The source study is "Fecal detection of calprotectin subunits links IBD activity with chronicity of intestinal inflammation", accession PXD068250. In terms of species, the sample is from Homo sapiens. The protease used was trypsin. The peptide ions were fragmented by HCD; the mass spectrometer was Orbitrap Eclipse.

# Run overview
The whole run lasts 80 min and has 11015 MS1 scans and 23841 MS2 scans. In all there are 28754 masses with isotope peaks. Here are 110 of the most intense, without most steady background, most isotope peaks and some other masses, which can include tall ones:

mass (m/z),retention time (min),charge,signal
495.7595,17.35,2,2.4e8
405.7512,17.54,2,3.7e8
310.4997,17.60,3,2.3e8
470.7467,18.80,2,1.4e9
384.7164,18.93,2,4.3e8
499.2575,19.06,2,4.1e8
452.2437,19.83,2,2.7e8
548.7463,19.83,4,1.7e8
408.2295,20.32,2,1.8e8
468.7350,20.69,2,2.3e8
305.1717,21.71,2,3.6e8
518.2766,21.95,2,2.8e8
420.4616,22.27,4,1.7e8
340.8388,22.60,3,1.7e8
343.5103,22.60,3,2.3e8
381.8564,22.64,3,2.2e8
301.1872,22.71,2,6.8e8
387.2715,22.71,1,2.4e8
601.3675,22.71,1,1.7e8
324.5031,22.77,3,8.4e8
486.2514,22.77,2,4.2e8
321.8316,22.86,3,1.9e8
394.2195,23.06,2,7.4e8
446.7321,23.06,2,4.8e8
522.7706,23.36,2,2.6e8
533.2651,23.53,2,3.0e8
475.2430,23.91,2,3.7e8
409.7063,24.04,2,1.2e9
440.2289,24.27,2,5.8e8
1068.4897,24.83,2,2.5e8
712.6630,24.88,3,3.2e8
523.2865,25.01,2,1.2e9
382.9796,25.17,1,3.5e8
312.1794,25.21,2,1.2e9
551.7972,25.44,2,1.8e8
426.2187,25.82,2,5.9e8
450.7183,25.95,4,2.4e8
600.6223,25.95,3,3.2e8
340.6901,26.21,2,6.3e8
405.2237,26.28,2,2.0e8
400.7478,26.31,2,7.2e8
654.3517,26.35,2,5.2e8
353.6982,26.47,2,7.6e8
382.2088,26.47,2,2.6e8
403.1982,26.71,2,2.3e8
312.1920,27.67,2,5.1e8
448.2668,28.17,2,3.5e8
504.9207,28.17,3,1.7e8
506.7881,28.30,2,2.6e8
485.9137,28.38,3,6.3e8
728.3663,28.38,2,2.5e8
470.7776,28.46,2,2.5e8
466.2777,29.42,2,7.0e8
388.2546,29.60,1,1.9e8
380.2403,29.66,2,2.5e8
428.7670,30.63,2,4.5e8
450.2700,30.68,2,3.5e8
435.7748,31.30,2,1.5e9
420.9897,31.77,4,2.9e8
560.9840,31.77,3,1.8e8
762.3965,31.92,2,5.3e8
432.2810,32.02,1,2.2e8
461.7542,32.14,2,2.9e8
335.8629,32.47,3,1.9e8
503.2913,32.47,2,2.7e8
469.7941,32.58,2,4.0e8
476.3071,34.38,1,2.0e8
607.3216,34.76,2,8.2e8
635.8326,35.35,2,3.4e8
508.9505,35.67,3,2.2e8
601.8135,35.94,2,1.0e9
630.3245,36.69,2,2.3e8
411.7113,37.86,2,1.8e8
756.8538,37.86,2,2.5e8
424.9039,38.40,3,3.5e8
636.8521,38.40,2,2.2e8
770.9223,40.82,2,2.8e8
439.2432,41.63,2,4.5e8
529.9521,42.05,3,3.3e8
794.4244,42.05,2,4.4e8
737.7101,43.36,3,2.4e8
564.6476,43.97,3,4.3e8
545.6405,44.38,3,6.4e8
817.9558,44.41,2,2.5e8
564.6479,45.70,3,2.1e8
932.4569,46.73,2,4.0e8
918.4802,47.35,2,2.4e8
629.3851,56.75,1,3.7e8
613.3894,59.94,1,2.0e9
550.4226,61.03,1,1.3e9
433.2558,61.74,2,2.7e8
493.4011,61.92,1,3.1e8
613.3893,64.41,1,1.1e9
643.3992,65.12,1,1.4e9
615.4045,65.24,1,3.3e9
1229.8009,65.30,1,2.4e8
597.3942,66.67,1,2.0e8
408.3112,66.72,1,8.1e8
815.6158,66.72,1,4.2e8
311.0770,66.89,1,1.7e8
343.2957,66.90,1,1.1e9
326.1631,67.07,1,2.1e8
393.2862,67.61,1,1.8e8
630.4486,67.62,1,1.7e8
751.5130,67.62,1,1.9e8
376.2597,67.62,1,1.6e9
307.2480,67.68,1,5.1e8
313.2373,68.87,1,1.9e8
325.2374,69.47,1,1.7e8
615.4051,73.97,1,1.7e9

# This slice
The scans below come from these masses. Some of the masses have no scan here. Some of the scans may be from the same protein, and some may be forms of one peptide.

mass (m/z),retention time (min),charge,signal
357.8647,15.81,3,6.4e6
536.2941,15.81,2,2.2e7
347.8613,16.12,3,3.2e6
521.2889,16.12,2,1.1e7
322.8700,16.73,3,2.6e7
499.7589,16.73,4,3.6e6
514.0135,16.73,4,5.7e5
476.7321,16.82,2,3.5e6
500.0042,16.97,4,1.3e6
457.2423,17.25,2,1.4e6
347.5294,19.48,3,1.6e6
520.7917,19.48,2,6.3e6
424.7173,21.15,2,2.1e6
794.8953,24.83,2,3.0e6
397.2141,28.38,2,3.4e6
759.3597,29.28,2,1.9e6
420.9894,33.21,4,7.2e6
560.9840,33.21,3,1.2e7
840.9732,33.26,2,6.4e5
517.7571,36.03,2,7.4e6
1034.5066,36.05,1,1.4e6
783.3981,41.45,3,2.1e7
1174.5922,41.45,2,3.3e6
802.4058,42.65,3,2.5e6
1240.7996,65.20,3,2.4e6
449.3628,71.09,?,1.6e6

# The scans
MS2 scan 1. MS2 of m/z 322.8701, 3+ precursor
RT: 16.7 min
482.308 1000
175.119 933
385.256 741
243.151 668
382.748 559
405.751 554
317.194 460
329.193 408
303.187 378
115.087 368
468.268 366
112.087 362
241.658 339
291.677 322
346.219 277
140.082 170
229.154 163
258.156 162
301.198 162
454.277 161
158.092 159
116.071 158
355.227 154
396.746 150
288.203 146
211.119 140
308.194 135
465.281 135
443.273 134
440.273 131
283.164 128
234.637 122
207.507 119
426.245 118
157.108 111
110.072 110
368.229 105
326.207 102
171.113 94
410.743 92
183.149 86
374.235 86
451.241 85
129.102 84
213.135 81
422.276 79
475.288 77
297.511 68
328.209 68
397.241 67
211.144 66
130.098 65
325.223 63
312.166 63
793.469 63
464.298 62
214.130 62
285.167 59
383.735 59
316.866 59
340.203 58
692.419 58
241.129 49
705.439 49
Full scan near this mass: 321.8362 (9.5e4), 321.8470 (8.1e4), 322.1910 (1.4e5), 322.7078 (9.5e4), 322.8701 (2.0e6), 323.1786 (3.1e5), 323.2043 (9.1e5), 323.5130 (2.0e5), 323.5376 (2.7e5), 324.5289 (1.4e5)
Potential peptides:
1. RTARPPLR [99%]
Peak identities:
y1: 175.119
y2: 288.203
y3: 385.256
y4: 482.308
y4(2+): 241.658
y6(2+): 355.227
y7(2+): 405.751
b2: 258.156
b3: 329.193
b4(2+): 243.151
b5(2+): 291.677
b6(2+): 340.203
b7(2+): 396.746
y1-H2O: 157.108
y1-NH3: 158.092
y3-NH3: 368.229
y4-H2O: 464.298
y4-NH3: 465.281
y6-NH3: 692.419
y7-NH3: 793.469
y7-NH3(2+): 397.241
b2-NH3: 241.129
b3-NH3: 312.166
b4-NH3: 468.268
b4-NH3(2+): 234.637
b5-NH3(2+): 283.164
a3: 301.198
prec-H2O(3+): 316.866
prec-NH3(3+): 317.194
internal PL-CO: 183.149
internal PL: 211.144
internal TARP: 426.245
Imm-R-NH3: 112.087

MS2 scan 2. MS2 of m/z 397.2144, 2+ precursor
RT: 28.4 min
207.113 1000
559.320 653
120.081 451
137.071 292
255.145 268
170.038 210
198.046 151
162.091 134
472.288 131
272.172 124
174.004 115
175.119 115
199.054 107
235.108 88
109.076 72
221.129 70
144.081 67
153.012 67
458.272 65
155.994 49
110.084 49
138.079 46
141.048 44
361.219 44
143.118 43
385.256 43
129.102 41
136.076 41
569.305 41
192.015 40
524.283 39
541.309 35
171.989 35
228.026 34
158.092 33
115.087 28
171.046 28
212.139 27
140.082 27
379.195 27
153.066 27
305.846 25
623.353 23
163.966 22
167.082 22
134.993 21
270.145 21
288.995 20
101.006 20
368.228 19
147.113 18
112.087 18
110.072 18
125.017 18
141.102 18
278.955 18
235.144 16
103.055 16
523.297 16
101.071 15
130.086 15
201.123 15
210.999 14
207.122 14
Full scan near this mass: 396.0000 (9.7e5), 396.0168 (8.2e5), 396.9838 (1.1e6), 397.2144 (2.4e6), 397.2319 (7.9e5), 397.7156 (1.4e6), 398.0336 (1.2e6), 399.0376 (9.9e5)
Potential peptides:
1. SFSSLPR [99%]
Peak identities:
y1: 175.119
y2: 272.172
y3: 385.256
y4: 472.288
y5: 559.320
b2: 235.108
y1-NH3: 158.092
y2-NH3: 255.145
y3-NH3: 368.228
y5-H2O: 541.309
a2: 207.113
internal SL: 201.123
Imm-R-NH3: 112.087
Imm-F: 120.081

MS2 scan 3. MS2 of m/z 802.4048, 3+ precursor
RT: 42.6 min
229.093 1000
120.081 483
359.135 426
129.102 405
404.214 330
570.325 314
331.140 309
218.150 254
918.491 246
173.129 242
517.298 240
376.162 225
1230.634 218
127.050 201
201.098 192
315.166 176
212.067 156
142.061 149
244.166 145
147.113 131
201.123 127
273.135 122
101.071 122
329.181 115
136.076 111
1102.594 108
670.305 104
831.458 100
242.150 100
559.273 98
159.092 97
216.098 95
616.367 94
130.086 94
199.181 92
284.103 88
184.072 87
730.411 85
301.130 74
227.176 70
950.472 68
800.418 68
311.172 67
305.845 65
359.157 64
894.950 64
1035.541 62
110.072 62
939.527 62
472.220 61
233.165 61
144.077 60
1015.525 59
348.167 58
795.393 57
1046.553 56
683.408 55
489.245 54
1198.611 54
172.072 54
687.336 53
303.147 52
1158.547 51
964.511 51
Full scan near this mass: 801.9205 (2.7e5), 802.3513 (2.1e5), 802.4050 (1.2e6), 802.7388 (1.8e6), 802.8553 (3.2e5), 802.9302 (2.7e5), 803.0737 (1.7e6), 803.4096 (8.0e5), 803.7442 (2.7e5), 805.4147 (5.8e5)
Potential peptides:
1. [Carbamidomethyl]-NGFIQSLKDDPSQSTNVLGEAK [85%]
Peak identities:
y1: 147.113
y2: 218.150
y4: 404.214
y5: 517.298
y6: 616.367
y7: 730.411
y8: 831.458
y9: 918.491
y10: 1046.553
y12: 1230.634
y17(2+): 894.950
y19(2+): 1015.525
b1: 172.072
b2: 229.093
b3: 376.162
b4: 489.245
y1-H2O: 129.102
y1-NH3: 130.086
y2-NH3: 201.123
y3-H2O: 329.181
y18-NH3(2+): 950.472
b2-NH3: 212.067
b3-NH3: 359.135
b4-NH3: 472.220
b10-NH3: 1158.547
a1: 144.077
a2: 201.098
a3: 348.167
internal QS: 216.098
internal IQ: 242.150
internal TNV: 315.166
internal KDD: 359.157
Imm-Q: 101.071
Imm-F: 120.081

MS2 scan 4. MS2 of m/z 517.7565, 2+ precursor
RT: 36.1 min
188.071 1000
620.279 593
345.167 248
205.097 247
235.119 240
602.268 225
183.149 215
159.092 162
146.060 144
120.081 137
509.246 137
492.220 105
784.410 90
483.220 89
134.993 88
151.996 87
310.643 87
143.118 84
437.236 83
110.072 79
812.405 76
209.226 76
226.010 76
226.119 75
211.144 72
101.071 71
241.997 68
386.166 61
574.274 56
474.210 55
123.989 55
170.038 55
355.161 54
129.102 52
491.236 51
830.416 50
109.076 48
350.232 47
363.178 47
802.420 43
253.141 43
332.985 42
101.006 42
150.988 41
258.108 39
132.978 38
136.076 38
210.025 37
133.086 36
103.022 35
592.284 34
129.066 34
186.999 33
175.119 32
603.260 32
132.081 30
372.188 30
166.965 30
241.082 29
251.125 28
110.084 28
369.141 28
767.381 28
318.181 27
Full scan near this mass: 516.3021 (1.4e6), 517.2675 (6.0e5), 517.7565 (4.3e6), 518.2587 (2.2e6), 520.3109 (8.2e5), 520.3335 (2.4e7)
Potential peptides:
1. HPQEQPLW [99%]
Peak identities:
y1: 205.097
y2: 318.181
b2: 235.119
b3: 363.178
b4: 492.220
b5: 620.279
b5(2+): 310.643
b7: 830.416
b3-H2O: 345.167
b4-H2O: 474.210
b5-H2O: 602.268
b7-H2O: 812.405
a5: 592.284
a7: 802.420
prec-NH3(2+): 509.246
internal PQE: 355.161
internal QEQ: 386.166
internal PQEQ: 483.220
Imm-Q: 101.071
Imm-H: 110.072
Imm-W: 159.092

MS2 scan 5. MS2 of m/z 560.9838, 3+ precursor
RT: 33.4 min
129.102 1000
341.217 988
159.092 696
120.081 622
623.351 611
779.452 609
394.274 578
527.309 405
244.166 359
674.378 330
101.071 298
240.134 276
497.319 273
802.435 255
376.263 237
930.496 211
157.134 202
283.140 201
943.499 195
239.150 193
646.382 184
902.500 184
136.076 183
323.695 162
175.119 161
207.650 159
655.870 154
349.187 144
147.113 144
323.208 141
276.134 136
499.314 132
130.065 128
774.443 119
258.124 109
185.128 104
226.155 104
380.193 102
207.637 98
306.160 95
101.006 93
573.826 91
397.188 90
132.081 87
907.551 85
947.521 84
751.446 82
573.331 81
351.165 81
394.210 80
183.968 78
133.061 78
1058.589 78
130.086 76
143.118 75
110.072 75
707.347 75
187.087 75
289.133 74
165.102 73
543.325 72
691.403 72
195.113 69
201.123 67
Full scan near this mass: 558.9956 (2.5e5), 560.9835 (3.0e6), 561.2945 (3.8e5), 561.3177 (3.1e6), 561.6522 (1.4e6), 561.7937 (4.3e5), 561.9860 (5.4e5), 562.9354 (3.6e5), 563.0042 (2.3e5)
Potential peptides:
1. RLAWFQQKPGQPPK [99%]
Peak identities:
y1: 147.113
y2: 244.166
y3: 341.217
y6: 623.351
y7: 751.446
b4: 527.309
b5: 674.378
b6: 802.435
b7: 930.496
b8: 1058.589
y1-H2O: 129.102
y1-NH3: 130.086
y2-H2O: 226.155
y3-H2O: 323.208
a4: 499.314
a5: 646.382
a6: 774.443
a7: 902.500
internal PGQ: 283.140
internal PGQP: 380.193
Imm-Q: 101.071
Imm-F: 120.081
Imm-W: 159.092

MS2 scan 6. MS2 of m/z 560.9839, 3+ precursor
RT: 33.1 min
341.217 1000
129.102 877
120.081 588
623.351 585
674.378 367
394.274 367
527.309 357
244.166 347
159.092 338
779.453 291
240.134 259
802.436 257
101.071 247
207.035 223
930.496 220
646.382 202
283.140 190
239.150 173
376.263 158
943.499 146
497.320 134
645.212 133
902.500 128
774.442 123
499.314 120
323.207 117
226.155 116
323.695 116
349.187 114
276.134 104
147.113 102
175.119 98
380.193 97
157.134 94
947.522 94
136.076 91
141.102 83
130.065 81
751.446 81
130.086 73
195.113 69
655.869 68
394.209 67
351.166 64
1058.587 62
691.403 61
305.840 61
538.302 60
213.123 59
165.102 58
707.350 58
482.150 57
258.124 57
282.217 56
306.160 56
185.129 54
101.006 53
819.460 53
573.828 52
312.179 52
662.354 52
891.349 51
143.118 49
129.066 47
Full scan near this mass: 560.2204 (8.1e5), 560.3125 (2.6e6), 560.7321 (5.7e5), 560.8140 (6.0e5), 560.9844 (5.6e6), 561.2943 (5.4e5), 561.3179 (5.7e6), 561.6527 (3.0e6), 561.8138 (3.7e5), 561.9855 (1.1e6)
Same precursor as scan 5 and at about the same time. Shared peaks include scan 5's b6, b7, b8, y1, y2, y3, y6 and y7.
Potential peptides:
1. RLAWFQQKPGQPPK [99%]
Peak identities:
y1: 147.113
y2: 244.166
y3: 341.217
y6: 623.351
y6(2+): 312.179
y7: 751.446
b4: 527.309
b5: 674.378
b6: 802.436
b7: 930.496
b8: 1058.587
y1-H2O: 129.102
y1-NH3: 130.086
y2-H2O: 226.155
y3-H2O: 323.207
b11-NH3(2+): 662.354
a4: 499.314
a5: 646.382
a6: 774.442
a7: 902.500
internal LA-CO: 157.134
internal LA: 185.129
internal PP: 195.113
internal AW: 258.124
internal FQ: 276.134
internal PGQ: 283.140
internal PGQP: 380.193
Imm-Q: 101.071
Imm-F: 120.081
Imm-W: 159.092

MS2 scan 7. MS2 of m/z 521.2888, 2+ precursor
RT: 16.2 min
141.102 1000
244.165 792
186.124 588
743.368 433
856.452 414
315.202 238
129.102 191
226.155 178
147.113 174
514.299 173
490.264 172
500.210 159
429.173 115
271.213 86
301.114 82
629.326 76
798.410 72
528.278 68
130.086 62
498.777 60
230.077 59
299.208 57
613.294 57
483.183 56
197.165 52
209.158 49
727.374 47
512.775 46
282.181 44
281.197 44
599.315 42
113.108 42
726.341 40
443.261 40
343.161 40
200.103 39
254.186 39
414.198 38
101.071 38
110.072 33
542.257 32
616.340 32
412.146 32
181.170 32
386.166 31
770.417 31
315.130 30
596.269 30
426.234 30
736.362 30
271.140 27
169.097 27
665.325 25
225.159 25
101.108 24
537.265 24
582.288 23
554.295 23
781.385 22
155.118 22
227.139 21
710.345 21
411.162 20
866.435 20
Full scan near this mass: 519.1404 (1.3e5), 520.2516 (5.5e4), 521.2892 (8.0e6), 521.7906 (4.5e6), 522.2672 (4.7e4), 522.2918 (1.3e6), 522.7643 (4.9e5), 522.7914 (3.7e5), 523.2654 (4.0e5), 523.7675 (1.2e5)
Potential peptides:
1. [Carbamidomethyl]-KLNDAQAPK [80%]
2. K[Carbamidomethyl]LNDAQAPK [10%]
The site of the modification is ambiguous.
Peak identities (best match):
y1: 147.113
y2: 244.165
y3: 315.202
y4: 443.261
y5: 514.299
y6: 629.326
y7: 743.368
y8: 856.452
b1: 186.124
b2: 299.208
b4: 528.278
b5: 599.315
b6: 727.374
b7: 798.410
y1-H2O: 129.102
y1-NH3: 130.086
y2-H2O: 226.155
y2-NH3: 227.139
y4-NH3: 426.234
y7-NH3: 726.341
b2-H2O: 281.197
b2-NH3: 282.181
b5-NH3: 582.288
b6-NH3: 710.345
b7-NH3: 781.385
a2: 271.213
a7: 770.417
prec-NH3(2+): 512.775
internal AP-CO: 141.102
internal AP: 169.097
internal AQ: 200.103
internal ND: 230.077
internal AQA: 271.140
internal NDA: 301.114
internal DAQ: 315.130
internal LND: 343.161
internal DAQA: 386.166
internal LNDA: 414.198
internal NDAQ: 429.173
Imm-Q: 101.071
Imm-K: 101.108

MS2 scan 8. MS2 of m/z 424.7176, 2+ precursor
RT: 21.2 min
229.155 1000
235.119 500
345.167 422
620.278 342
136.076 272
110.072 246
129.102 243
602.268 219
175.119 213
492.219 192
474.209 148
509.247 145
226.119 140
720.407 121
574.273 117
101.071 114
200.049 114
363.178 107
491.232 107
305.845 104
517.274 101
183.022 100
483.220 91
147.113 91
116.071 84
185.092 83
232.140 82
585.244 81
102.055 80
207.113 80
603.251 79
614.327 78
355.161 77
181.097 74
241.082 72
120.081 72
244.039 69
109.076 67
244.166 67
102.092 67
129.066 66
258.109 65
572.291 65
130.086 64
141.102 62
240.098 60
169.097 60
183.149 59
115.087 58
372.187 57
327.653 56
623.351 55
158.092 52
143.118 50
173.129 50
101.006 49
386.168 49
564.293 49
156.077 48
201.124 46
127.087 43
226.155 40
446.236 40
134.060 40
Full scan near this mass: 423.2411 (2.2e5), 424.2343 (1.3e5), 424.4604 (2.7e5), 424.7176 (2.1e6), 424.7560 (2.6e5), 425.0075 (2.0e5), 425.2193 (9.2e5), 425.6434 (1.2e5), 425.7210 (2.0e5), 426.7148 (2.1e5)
Relative to scan 4, this peptide measures about 186.08 Da lighter. The peaks in common include that scan's b2, b3, b4 and b5.
Potential peptides:
1. HPQEQPL [85%]
Peak identities:
y2: 229.155
b2: 235.119
b3: 363.178
b4: 492.219
b5: 620.278
b3-H2O: 345.167
b4-H2O: 474.209
b5-H2O: 602.268
b5-NH3: 603.251
internal PQ: 226.119
internal QE-H2O: 240.098
internal QE: 258.109
internal PQE: 355.161
internal QEQ: 386.168
internal PQEQ: 483.220
Imm-Q: 101.071
Imm-E: 102.055
Imm-H: 110.072

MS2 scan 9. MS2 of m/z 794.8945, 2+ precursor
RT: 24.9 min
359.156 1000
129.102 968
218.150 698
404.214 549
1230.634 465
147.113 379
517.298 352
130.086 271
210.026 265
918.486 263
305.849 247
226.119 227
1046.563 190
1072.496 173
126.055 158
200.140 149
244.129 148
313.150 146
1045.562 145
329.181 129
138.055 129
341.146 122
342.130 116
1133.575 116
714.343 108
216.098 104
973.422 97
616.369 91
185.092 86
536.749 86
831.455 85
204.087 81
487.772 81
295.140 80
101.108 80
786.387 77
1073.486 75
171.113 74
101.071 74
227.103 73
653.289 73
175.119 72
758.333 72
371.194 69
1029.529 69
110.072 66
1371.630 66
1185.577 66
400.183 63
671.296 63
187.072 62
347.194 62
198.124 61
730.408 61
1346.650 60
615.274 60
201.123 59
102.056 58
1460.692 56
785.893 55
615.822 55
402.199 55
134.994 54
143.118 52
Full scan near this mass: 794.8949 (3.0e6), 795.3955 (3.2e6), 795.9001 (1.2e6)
Relative to scan 3, this peptide measures about 816.42 Da lighter. The peaks in common include that scan's y2, y4, y5, y6, y7, y8, y9 and y12.
Potential peptides:
1. KDDPSQSTNVLGEAK [99%]
Peak identities:
y1: 147.113
y2: 218.150
y3: 347.194
y4: 404.214
y5: 517.298
y6: 616.369
y7: 730.408
y8: 831.455
y9: 918.486
y11: 1133.575
y12: 1230.634
y12(2+): 615.822
y14: 1460.692
b2: 244.129
b3: 359.156
b6: 671.296
b7: 758.333
b9: 973.422
b10: 1072.496
b10(2+): 536.749
b11: 1185.577
b13: 1371.630
y1-H2O: 129.102
y1-NH3: 130.086
y2-H2O: 200.140
y2-NH3: 201.123
y3-H2O: 329.181
y10-NH3: 1029.529
b2-H2O: 226.119
b2-NH3: 227.103
b3-H2O: 341.146
b3-NH3: 342.130
b6-H2O: 653.289
a1: 101.108
prec-H2O(2+): 785.893
prec-NH3(2+): 786.387
internal LG-CO: 143.118
internal LG: 171.113
internal PS: 185.092
internal GE: 187.072
internal SQ: 216.098
internal PSQ-H2O: 295.140
internal PSQ: 313.150
internal LGEA: 371.194
internal PSQS: 400.183
internal STNV: 402.199
internal PSQSTN: 615.274
Imm-Q: 101.071
Imm-E: 102.056

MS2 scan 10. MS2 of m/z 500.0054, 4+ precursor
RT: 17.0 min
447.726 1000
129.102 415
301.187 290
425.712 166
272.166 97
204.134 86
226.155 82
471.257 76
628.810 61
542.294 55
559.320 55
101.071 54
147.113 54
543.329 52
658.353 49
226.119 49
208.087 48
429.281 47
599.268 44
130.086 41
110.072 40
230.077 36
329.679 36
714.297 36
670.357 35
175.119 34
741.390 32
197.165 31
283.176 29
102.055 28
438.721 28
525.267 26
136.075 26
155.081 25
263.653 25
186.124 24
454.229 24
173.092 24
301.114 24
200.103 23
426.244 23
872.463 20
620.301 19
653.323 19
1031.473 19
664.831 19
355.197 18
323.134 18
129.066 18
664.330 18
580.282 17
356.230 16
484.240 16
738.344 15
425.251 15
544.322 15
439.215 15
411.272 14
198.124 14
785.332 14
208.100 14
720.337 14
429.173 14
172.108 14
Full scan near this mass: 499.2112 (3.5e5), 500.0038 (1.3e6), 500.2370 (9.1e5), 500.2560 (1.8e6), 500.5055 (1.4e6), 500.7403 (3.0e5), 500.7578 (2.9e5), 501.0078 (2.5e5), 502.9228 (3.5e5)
Potential peptides:
1. KLNDAQAPKEEDN[Deamidated]NKPGK [95%]
Peak identities:
y1: 147.113
y2: 204.134
y3: 301.187
y4: 429.281
y5: 543.329
y5(2+): 272.166
y6: 658.353
y6(2+): 329.679
y9: 1031.473
y10(2+): 580.282
y11(2+): 628.810
y12(2+): 664.330
b3: 356.230
b4: 471.257
b5: 542.294
b6: 670.357
b7: 741.390
y1-H2O: 129.102
y1-NH3: 130.086
y2-H2O: 186.124
y3-H2O: 283.176
y4-H2O: 411.272
y5-NH3(2+): 263.653
y11-NH3(2+): 620.301
b4-NH3: 454.229
b5-NH3: 525.267
b6-NH3: 653.323
internal NDA: 301.114
internal PKE: 355.197
internal QAPK: 425.251
internal NDAQ: 429.173
internal PKEE: 484.240
internal PKEED: 599.268
internal PKEEDN[Deamidated]: 714.297
Imm-Q: 101.071
Imm-E: 102.055
y12(2+) iso1: 664.831

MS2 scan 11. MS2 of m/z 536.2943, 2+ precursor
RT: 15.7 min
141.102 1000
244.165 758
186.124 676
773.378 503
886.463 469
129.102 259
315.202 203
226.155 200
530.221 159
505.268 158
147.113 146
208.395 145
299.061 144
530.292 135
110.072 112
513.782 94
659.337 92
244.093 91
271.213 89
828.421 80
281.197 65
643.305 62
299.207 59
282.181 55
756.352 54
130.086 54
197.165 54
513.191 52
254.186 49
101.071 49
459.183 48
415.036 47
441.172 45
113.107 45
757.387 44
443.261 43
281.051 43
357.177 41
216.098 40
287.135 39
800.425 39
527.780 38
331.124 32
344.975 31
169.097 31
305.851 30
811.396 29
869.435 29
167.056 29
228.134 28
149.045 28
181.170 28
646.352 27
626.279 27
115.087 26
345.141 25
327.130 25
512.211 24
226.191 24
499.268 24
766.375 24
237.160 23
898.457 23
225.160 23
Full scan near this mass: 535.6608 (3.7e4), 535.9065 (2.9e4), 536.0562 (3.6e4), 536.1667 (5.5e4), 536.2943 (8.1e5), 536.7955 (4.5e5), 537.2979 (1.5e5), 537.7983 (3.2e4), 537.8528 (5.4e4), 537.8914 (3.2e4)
Potential peptides:
1. [Carbamidomethyl]-KLNESQAPK [65%]
2. K[Carbamidomethyl]LNESQAPK [20%]
The site of the modification is ambiguous.
Peak identities (best match):
y1: 147.113
y2: 244.165
y3: 315.202
y4: 443.261
y5: 530.292
y6: 659.337
y7: 773.378
y8: 886.463
b1: 186.124
b2: 299.207
b6: 757.387
b7: 828.421
y1-H2O: 129.102
y1-NH3: 130.086
y2-H2O: 226.155
y7-NH3: 756.352
y8-NH3: 869.435
b2-H2O: 281.197
b2-NH3: 282.181
b7-NH3: 811.396
a2: 271.213
a7: 800.425
prec-NH3(2+): 527.780
internal AP-CO: 141.102
internal AP: 169.097
internal SQ: 216.098
internal LN: 228.134
internal NE: 244.093
internal SQA: 287.135
internal ESQ-H2O: 327.130
internal NES: 331.124
internal ESQ: 345.141
internal LNE: 357.177
internal NESQ: 459.183
Imm-Q: 101.071

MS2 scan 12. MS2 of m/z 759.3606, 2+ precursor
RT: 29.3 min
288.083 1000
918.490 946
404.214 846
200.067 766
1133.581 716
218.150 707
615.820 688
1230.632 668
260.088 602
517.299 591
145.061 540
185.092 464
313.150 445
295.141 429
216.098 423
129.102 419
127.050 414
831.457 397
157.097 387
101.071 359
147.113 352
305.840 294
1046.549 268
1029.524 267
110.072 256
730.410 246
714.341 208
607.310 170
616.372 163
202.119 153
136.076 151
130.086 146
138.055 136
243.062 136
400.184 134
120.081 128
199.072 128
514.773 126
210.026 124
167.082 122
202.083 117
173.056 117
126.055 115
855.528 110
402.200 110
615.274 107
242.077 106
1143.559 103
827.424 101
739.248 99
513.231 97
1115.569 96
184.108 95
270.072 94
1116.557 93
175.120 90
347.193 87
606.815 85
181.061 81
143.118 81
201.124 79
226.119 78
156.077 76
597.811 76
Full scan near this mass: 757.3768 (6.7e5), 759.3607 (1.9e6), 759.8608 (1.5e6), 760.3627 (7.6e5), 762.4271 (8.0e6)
Compared with scan 9, the neutral mass is about 71.07 Da lighter. Recurring here: that scan's y5, y6, y7, y8, y9, y11, y12 and y12(2+). Shifted by that mass: that scan's b2 to 173.056 (b1 here), b3 to 288.083 (b2 here).
Potential peptides:
1. [Carbamidomethyl]-DDPSQSTNVLGEAK [85%]
Peak identities:
y1: 147.113
y2: 218.150
y3: 347.193
y4: 404.214
y5: 517.299
y6: 616.372
y7: 730.410
y8: 831.457
y9: 918.490
y10: 1046.549
y11: 1133.581
y12: 1230.632
y12(2+): 615.820
b1: 173.056
b2: 288.083
y1-H2O: 129.102
y1-NH3: 130.086
y2-NH3: 201.124
y10-NH3: 1029.524
y10-H2O(2+): 514.773
y11-H2O: 1115.569
y11-NH3: 1116.557
y12-H2O(2+): 606.815
y12-NH3(2+): 607.310
b2-H2O: 270.072
a1: 145.061
a2: 260.088
internal PS-CO: 157.097
internal PS-H2O: 167.082
internal PS: 185.092
internal SQ: 216.098
internal PSQ-H2O: 295.141
internal PSQ: 313.150
internal PSQS: 400.184
internal STNV: 402.200
internal PSQSTN: 615.274
Imm-Q: 101.071

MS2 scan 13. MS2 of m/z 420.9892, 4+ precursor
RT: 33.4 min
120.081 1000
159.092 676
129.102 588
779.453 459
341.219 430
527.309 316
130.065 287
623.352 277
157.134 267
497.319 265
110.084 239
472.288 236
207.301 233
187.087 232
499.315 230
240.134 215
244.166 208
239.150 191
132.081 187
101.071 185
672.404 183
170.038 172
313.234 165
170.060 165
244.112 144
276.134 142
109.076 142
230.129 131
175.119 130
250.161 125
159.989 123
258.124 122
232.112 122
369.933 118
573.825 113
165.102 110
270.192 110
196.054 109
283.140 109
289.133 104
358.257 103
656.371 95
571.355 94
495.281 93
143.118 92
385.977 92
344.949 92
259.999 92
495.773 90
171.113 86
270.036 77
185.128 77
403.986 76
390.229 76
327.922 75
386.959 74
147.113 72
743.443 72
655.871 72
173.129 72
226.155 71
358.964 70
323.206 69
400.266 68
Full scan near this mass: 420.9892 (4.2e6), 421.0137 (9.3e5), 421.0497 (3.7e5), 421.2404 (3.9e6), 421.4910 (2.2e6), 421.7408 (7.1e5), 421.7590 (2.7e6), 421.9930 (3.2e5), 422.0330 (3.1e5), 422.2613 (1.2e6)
The same neutral mass as scan 5, in a different charge state and at about the same time. The peaks in common include that scan's b4, y1, y2, y3 and y6.
Potential peptides:
1. RLAWFQQKPGQPPK [85%]
Peak identities:
y1: 147.113
y2: 244.166
y3: 341.219
y3(2+): 171.113
y6: 623.352
b2: 270.192
b4: 527.309
y1-H2O: 129.102
y2-H2O: 226.155
y3-H2O: 323.206
y9-NH3(2+): 495.773
b5-H2O: 656.371
a3: 313.234
a4: 499.315
internal PGQ: 283.140
Imm-Q: 101.071
Imm-F: 120.081
Imm-W: 159.092

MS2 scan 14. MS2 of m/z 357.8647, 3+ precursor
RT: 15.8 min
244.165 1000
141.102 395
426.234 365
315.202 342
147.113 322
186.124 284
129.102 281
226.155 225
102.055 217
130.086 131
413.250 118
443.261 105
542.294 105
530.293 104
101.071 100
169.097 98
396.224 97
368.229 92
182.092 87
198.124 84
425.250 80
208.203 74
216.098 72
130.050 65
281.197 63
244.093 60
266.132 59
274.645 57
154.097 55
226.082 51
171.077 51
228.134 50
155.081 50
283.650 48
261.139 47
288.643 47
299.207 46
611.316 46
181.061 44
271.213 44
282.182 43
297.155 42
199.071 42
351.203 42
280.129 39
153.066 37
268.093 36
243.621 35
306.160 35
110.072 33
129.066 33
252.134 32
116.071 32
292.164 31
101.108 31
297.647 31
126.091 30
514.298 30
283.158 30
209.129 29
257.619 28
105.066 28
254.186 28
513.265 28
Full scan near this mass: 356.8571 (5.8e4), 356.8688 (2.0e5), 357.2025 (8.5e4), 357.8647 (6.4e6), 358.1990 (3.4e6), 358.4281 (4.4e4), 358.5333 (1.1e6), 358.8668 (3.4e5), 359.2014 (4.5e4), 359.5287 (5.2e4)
Potential peptides:
1. [Carbamidomethyl]-KLNESQAPK [80%]
2. K[Carbamidomethyl]LNESQAPK [5%]
The site of the modification is ambiguous.
Peak identities (best match):
y1: 147.113
y2: 244.165
y3: 315.202
y4: 443.261
y5: 530.293
b1: 186.124
b2: 299.207
b3: 413.250
b4: 542.294
y1-H2O: 129.102
y1-NH3: 130.086
y2-H2O: 226.155
y4-H2O: 425.250
y4-NH3: 426.234
y5-NH3: 513.265
b2-H2O: 281.197
b2-NH3: 282.182
b2-H2O(2+): 141.102
b3-NH3: 396.224
b3-H2O(2+): 198.124
b5-H2O: 611.316
b5-H2O(2+): 306.160
a2: 271.213
a4: 514.298
internal AP: 169.097
internal SQ: 216.098
internal NE-H2O: 226.082
internal LN: 228.134
internal NE: 244.093
internal QAP: 297.155
Imm-Q: 101.071
Imm-K: 101.108
Imm-E: 102.055

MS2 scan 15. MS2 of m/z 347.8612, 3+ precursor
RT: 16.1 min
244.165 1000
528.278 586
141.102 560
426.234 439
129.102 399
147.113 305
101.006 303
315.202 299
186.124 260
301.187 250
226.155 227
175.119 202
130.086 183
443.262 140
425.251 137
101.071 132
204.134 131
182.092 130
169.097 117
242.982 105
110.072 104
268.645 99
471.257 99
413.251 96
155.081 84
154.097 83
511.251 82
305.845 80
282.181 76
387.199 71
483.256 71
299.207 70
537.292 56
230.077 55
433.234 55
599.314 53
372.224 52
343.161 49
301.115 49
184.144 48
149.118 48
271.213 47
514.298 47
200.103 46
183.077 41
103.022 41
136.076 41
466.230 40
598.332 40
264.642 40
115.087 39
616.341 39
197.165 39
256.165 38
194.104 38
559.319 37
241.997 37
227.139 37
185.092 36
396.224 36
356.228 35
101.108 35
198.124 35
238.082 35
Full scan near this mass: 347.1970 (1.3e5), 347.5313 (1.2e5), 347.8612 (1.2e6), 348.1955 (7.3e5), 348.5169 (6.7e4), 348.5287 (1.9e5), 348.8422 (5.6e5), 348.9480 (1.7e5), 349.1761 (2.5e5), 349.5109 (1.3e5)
Potential peptides:
1. [Carbamidomethyl]-KLNDAQAPK [85%]
2. K[Carbamidomethyl]LNDAQAPK [5%]
The site of the modification is ambiguous.
Peak identities (best match):
y1: 147.113
y2: 244.165
y3: 315.202
y4: 443.262
y5: 514.298
b1: 186.124
b2: 299.207
b3: 413.251
b4: 528.278
b4(2+): 264.642
b5: 599.314
y1-H2O: 129.102
y1-NH3: 130.086
y2-H2O: 226.155
y2-NH3: 227.139
y4-H2O: 425.251
y4-NH3: 426.234
b2-NH3: 282.181
b2-H2O(2+): 141.102
b3-NH3: 396.224
b3-H2O(2+): 198.124
b4-NH3: 511.251
a2: 271.213
internal AP: 169.097
internal AQ: 200.103
internal ND: 230.077
internal NDA: 301.115
internal LND: 343.161
Imm-Q: 101.071
Imm-K: 101.108

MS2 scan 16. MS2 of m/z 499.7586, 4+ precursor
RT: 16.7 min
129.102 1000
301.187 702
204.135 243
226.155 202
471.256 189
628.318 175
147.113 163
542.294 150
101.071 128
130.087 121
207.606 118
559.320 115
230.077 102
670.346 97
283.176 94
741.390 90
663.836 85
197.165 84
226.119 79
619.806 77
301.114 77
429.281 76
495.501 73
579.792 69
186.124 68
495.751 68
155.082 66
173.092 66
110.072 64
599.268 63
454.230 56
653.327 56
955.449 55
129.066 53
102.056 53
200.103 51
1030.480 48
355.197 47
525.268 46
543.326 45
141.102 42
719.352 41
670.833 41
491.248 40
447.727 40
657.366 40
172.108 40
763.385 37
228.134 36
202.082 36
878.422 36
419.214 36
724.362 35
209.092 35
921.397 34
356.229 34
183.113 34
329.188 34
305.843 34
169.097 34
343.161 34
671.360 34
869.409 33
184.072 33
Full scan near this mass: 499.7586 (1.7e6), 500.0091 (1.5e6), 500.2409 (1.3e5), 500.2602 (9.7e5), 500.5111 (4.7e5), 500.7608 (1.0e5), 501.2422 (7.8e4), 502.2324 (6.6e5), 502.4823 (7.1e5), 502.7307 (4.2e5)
Compared with scan 10, this peptide measures about 0.99 Da lighter. Shared peaks include that scan's b5, b6, b7, y1, y2, y3, y4 and y5. Moved by the same mass, divided by the ion's charge: scan 10's y6 to 657.366, y6(2+) to 329.188, y9 to 1030.480, y10(2+) to 579.792, y11(2+) to 628.318.
Potential peptides:
1. KLNDAQAPKEEDNNKPGK [99%]
Peak identities:
y1: 147.113
y2: 204.135
y3: 301.187
y4: 429.281
y5: 543.326
y6: 657.366
y6(2+): 329.188
y9: 1030.480
y10(2+): 579.792
y11(2+): 628.318
y11(3+): 419.214
y12(2+): 663.836
y14(2+): 763.385
b3: 356.229
b4: 471.256
b5: 542.294
b6: 670.346
b7: 741.390
y1-H2O: 129.102
y1-NH3: 130.087
y2-H2O: 186.124
y3-H2O: 283.176
y11-NH3(2+): 619.806
y13-NH3(2+): 719.352
y16-NH3(2+): 869.409
b4-NH3: 454.230
b5-NH3: 525.268
b6-NH3: 653.327
b7-NH3: 724.362
prec-NH3(4+): 495.501
internal AP-CO: 141.102
internal PG: 155.082
internal AP: 169.097
internal AQ-CO: 172.108
internal AQ: 200.103
internal ND-CO: 202.082
internal PK: 226.155
internal LN: 228.134
internal ND: 230.077
internal NDA: 301.114
internal LND: 343.161
internal PKE: 355.197
internal PKEED: 599.268
Imm-Q: 101.071
Imm-E: 102.056
prec-NH3(4+) iso1: 495.751

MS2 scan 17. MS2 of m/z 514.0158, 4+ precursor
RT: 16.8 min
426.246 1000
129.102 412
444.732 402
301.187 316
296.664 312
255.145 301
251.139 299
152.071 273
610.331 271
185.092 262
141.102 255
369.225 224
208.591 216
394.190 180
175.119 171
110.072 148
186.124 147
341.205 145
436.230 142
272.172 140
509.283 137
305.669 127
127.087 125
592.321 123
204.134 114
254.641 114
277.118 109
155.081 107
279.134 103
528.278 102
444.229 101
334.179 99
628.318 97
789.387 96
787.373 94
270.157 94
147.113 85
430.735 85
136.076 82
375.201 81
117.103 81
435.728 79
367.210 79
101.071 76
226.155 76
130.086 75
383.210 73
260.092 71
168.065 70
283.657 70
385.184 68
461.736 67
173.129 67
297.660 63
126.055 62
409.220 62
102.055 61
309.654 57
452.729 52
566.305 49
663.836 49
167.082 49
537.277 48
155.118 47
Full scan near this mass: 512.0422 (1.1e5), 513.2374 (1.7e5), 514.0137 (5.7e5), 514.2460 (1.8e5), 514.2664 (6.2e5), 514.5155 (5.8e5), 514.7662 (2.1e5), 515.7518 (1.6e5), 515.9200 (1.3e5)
Potential peptides:
1. [Carbamidomethyl]-KLNDAQAPKEEDNNKPGK [20%]
2. K[Carbamidomethyl]LNDAQAPKEEDNNKPGK [10%]
3. KLND[Carbamidomethyl]AQAPKEEDNNKPGK [5%]
The site of the modification is ambiguous.
Peak identities (best match):
y1: 147.113
y2: 204.134
y3: 301.187
y11(2+): 628.318
y12(2+): 663.836
b1: 186.124
b4: 528.278
y1-H2O: 129.102
y1-NH3: 130.086
b2-H2O(2+): 141.102
Imm-Q: 101.071
Imm-E: 102.055

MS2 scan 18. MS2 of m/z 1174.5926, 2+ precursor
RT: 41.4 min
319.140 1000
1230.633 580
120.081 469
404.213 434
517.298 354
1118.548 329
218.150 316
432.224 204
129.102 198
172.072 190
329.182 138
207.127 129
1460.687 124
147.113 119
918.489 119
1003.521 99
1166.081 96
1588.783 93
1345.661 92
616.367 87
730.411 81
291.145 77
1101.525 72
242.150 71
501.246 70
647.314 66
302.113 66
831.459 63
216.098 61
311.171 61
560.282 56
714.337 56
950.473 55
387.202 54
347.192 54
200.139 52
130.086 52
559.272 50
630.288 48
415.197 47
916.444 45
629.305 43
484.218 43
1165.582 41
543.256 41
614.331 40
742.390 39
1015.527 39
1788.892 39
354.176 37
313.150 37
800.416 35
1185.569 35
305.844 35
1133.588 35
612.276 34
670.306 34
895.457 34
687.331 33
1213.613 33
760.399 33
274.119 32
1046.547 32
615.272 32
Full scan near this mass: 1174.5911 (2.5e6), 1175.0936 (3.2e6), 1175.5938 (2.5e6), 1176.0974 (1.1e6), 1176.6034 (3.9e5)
Relative to scan 3, the neutral mass is about 57.02 Da lighter. The peaks in common include that scan's y5, y6, y7, y8, y9, y10, y12 and y19(2+). Moved by the same mass: that scan's b2 to 172.072, b3 to 319.140, b4 to 432.224.
Potential peptides:
1. NGFIQSLKDDPSQSTNVLGEAK [99%]
Peak identities:
y1: 147.113
y2: 218.150
y3: 347.192
y4: 404.213
y5: 517.298
y6: 616.367
y7: 730.411
y8: 831.459
y9: 918.489
y10: 1046.547
y11: 1133.588
y12: 1230.633
y13: 1345.661
y14: 1460.687
y15: 1588.783
y17: 1788.892
y19(2+): 1015.527
b2: 172.072
b3: 319.140
b4: 432.224
b5: 560.282
b6: 647.314
b7: 760.399
b9: 1003.521
b10: 1118.548
b17(2+): 916.444
y1-H2O: 129.102
y1-NH3: 130.086
y2-H2O: 200.139
y3-H2O: 329.182
y12-NH3: 1213.613
y18-NH3(2+): 950.473
b3-NH3: 302.113
b4-NH3: 415.197
b5-NH3: 543.256
b6-H2O: 629.305
b6-NH3: 630.288
b7-H2O: 742.390
a3: 291.145
prec-H2O(2+): 1165.582
prec-NH3(2+): 1166.081
internal QS: 216.098
internal IQ: 242.150
internal PSQ: 313.150
internal PSQSTN: 615.272
Imm-F: 120.081

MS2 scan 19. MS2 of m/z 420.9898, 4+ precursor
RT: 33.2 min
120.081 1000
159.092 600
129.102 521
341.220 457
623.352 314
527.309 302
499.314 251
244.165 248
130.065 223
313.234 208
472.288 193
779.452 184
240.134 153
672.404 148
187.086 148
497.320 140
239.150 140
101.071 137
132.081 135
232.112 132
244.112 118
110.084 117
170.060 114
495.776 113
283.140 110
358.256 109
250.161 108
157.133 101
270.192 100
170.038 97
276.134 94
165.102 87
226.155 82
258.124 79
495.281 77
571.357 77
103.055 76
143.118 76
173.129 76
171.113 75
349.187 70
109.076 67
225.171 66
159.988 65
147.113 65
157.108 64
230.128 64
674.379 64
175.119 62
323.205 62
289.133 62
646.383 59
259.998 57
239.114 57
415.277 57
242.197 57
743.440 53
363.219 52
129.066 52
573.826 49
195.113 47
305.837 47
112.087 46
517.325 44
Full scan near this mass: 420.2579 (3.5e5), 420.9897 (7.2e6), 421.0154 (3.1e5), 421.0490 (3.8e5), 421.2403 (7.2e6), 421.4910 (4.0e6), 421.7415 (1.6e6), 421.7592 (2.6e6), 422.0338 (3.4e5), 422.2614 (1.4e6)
The same neutral mass as scan 6, in a different charge state and at about the same time. Shared peaks include scan 6's b4, b5, y1, y2, y3 and y6.
Potential peptides:
1. RLAWFQQKPGQPPK [99%]
Peak identities:
y1: 147.113
y2: 244.165
y3: 341.220
y3(2+): 171.113
y6: 623.352
b2: 270.192
b4: 527.309
b5: 674.379
y1-H2O: 129.102
y2-H2O: 226.155
y3-H2O: 323.205
y9-NH3(2+): 495.776
a2: 242.197
a3: 313.234
a4: 499.314
a5: 646.383
internal PP: 195.113
internal AW-CO: 230.128
internal AW: 258.124
internal FQ: 276.134
internal PGQ: 283.140
Imm-Q: 101.071
Imm-R-NH3: 112.087
Imm-F: 120.081
Imm-W: 159.092

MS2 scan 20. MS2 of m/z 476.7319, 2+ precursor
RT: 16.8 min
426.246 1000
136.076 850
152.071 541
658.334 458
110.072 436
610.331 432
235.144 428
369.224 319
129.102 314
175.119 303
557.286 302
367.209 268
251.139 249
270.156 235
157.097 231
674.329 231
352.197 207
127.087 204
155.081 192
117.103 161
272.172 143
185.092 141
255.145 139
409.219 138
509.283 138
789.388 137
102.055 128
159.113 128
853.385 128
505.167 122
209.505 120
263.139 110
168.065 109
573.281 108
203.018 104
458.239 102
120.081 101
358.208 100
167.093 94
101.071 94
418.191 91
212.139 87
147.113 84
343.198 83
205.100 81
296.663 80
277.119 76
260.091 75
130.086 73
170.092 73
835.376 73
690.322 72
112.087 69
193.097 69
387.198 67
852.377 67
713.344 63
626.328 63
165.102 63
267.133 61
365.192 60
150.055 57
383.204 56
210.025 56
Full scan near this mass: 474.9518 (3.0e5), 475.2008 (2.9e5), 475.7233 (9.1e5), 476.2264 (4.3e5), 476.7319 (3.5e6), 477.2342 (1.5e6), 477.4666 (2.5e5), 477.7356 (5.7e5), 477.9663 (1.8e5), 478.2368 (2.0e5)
Potential peptides: no confident match

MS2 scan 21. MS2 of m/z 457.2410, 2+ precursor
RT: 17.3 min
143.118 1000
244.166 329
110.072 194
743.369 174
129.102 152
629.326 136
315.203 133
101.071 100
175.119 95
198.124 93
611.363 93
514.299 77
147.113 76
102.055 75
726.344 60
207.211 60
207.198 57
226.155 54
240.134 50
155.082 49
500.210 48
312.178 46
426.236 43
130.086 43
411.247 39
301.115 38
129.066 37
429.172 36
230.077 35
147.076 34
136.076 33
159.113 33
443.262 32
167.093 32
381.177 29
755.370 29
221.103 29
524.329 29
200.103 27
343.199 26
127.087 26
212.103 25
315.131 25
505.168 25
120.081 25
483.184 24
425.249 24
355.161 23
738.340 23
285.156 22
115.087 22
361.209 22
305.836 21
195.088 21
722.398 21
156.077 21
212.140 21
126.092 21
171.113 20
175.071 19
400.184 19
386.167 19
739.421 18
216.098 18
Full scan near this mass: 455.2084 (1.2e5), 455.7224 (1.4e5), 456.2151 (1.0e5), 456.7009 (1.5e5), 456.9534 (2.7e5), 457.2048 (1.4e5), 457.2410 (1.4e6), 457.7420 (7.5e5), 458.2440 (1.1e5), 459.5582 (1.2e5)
Relative to scan 15, the neutral mass is about 128.09 Da lighter. Recurring here: scan 15's y1, y2, y3, y4 and y5. Shifted by that mass: scan 15's b2 to 171.113 (b1 here), b3 to 285.156 (b2 here), b4 to 400.184 (b3 here).
Potential peptides:
1. [Carbamidomethyl]-LNDAQAPK [90%]
Peak identities:
y1: 147.113
y2: 244.166
y3: 315.203
y4: 443.262
y5: 514.299
y6: 629.326
y7: 743.369
b1: 171.113
b2: 285.156
b3: 400.184
y1-H2O: 129.102
y1-NH3: 130.086
y2-H2O: 226.155
y4-H2O: 425.249
y4-NH3: 426.236
y7-NH3: 726.344
a1: 143.118
internal AQ: 200.103
internal ND: 230.077
internal NDA: 301.115
internal DAQ: 315.131
internal DAQA: 386.167
internal NDAQ: 429.172
Imm-Q: 101.071

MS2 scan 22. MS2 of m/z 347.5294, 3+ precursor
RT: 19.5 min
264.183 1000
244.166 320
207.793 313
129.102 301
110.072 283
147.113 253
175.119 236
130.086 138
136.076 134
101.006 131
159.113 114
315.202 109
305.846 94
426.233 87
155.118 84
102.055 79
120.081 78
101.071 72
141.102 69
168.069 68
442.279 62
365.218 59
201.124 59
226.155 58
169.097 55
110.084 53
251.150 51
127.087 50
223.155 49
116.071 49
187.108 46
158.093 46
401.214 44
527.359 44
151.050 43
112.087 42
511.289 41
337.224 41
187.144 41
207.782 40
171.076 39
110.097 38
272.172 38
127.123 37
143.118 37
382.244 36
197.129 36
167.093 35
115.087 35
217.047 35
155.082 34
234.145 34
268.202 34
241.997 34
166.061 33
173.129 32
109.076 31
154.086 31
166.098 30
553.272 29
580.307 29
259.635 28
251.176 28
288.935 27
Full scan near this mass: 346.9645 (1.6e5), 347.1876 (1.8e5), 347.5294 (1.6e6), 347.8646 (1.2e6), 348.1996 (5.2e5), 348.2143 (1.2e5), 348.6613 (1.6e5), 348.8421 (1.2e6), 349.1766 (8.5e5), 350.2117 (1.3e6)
Potential peptides:
1. [Delta:H(2)C(2)]-KLNESQAPK [85%]
Peak identities:
y1: 147.113
y2: 244.166
y3: 315.202
b1: 155.118
b2: 268.202
b3: 382.244
b4: 511.289
y1-H2O: 129.102
y1-NH3: 130.086
y2-H2O: 226.155
y4-NH3: 426.233
b2-NH3: 251.176
b3-NH3: 365.218
b5-H2O: 580.307
a1: 127.123
Imm-Q: 101.071
Imm-E: 102.055

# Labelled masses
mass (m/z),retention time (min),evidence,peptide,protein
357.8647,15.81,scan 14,[Carbamidomethyl]-KLNESQAPK (site uncertain),"spa of Staphylococcus aureus, a contaminant"
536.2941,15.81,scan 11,[Carbamidomethyl]-KLNESQAPK (site uncertain),"spa of Staphylococcus aureus, a contaminant"
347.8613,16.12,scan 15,[Carbamidomethyl]-KLNDAQAPK (site uncertain),"spa of Staphylococcus aureus, a contaminant"
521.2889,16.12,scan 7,[Carbamidomethyl]-KLNDAQAPK (site uncertain),"spa of Staphylococcus aureus, a contaminant"
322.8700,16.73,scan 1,RTARPPLR,-
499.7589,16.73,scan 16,KLNDAQAPKEEDNNKPGK,"spa of Staphylococcus aureus, a contaminant"
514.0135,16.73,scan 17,[Carbamidomethyl]-KLNDAQAPKEEDNNKPGK (only a guess),"spa of Staphylococcus aureus, a contaminant, if the peptide is right"
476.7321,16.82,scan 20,no label,-
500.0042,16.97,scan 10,KLNDAQAPKEEDN[Deamidated]NKPGK,"spa of Staphylococcus aureus, a contaminant"
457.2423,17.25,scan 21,[Carbamidomethyl]-LNDAQAPK,"spa of Staphylococcus aureus, a contaminant"
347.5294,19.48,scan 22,[Delta:H(2)C(2)]-KLNESQAPK,"spa of Staphylococcus aureus, a contaminant"
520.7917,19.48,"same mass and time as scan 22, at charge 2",[Delta:H(2)C(2)]-KLNESQAPK,"spa of Staphylococcus aureus, a contaminant"
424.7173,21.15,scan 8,HPQEQPL,PRR4
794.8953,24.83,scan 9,KDDPSQSTNVLGEAK,"spa of Staphylococcus aureus, a contaminant"
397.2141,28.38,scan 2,SFSSLPR,ITLN2
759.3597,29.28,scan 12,[Carbamidomethyl]-DDPSQSTNVLGEAK,"spa of Staphylococcus aureus, a contaminant"
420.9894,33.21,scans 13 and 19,RLAWFQQKPGQPPK,-
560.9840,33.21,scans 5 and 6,RLAWFQQKPGQPPK,-
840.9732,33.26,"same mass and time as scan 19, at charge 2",RLAWFQQKPGQPPK,-
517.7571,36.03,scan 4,HPQEQPLW,PRR4
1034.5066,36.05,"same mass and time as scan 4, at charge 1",HPQEQPLW,PRR4
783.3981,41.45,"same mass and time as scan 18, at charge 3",NGFIQSLKDDPSQSTNVLGEAK,"spa of Staphylococcus aureus, a contaminant"
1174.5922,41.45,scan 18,NGFIQSLKDDPSQSTNVLGEAK,"spa of Staphylococcus aureus, a contaminant"
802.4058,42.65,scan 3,[Carbamidomethyl]-NGFIQSLKDDPSQSTNVLGEAK,"spa of Staphylococcus aureus, a contaminant"
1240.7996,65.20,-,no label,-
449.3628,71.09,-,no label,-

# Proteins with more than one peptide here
- Scans 3, 7, 9, 10, 11, 12, 14, 15, 16, 18, 21 and 22: 7 peptides of Immunoglobulin G-binding protein A (spa, P38507, Staphylococcus aureus), a common contaminant. These scans cover residues 123-153, 261-269 and 319-336 of its 508 residues. Scan 17 may belong here too.
- Scans 4 and 8: 2 peptides of Proline-rich protein 4 (PRR4, Q16378). These scans cover residues 127-134 of its 134 residues.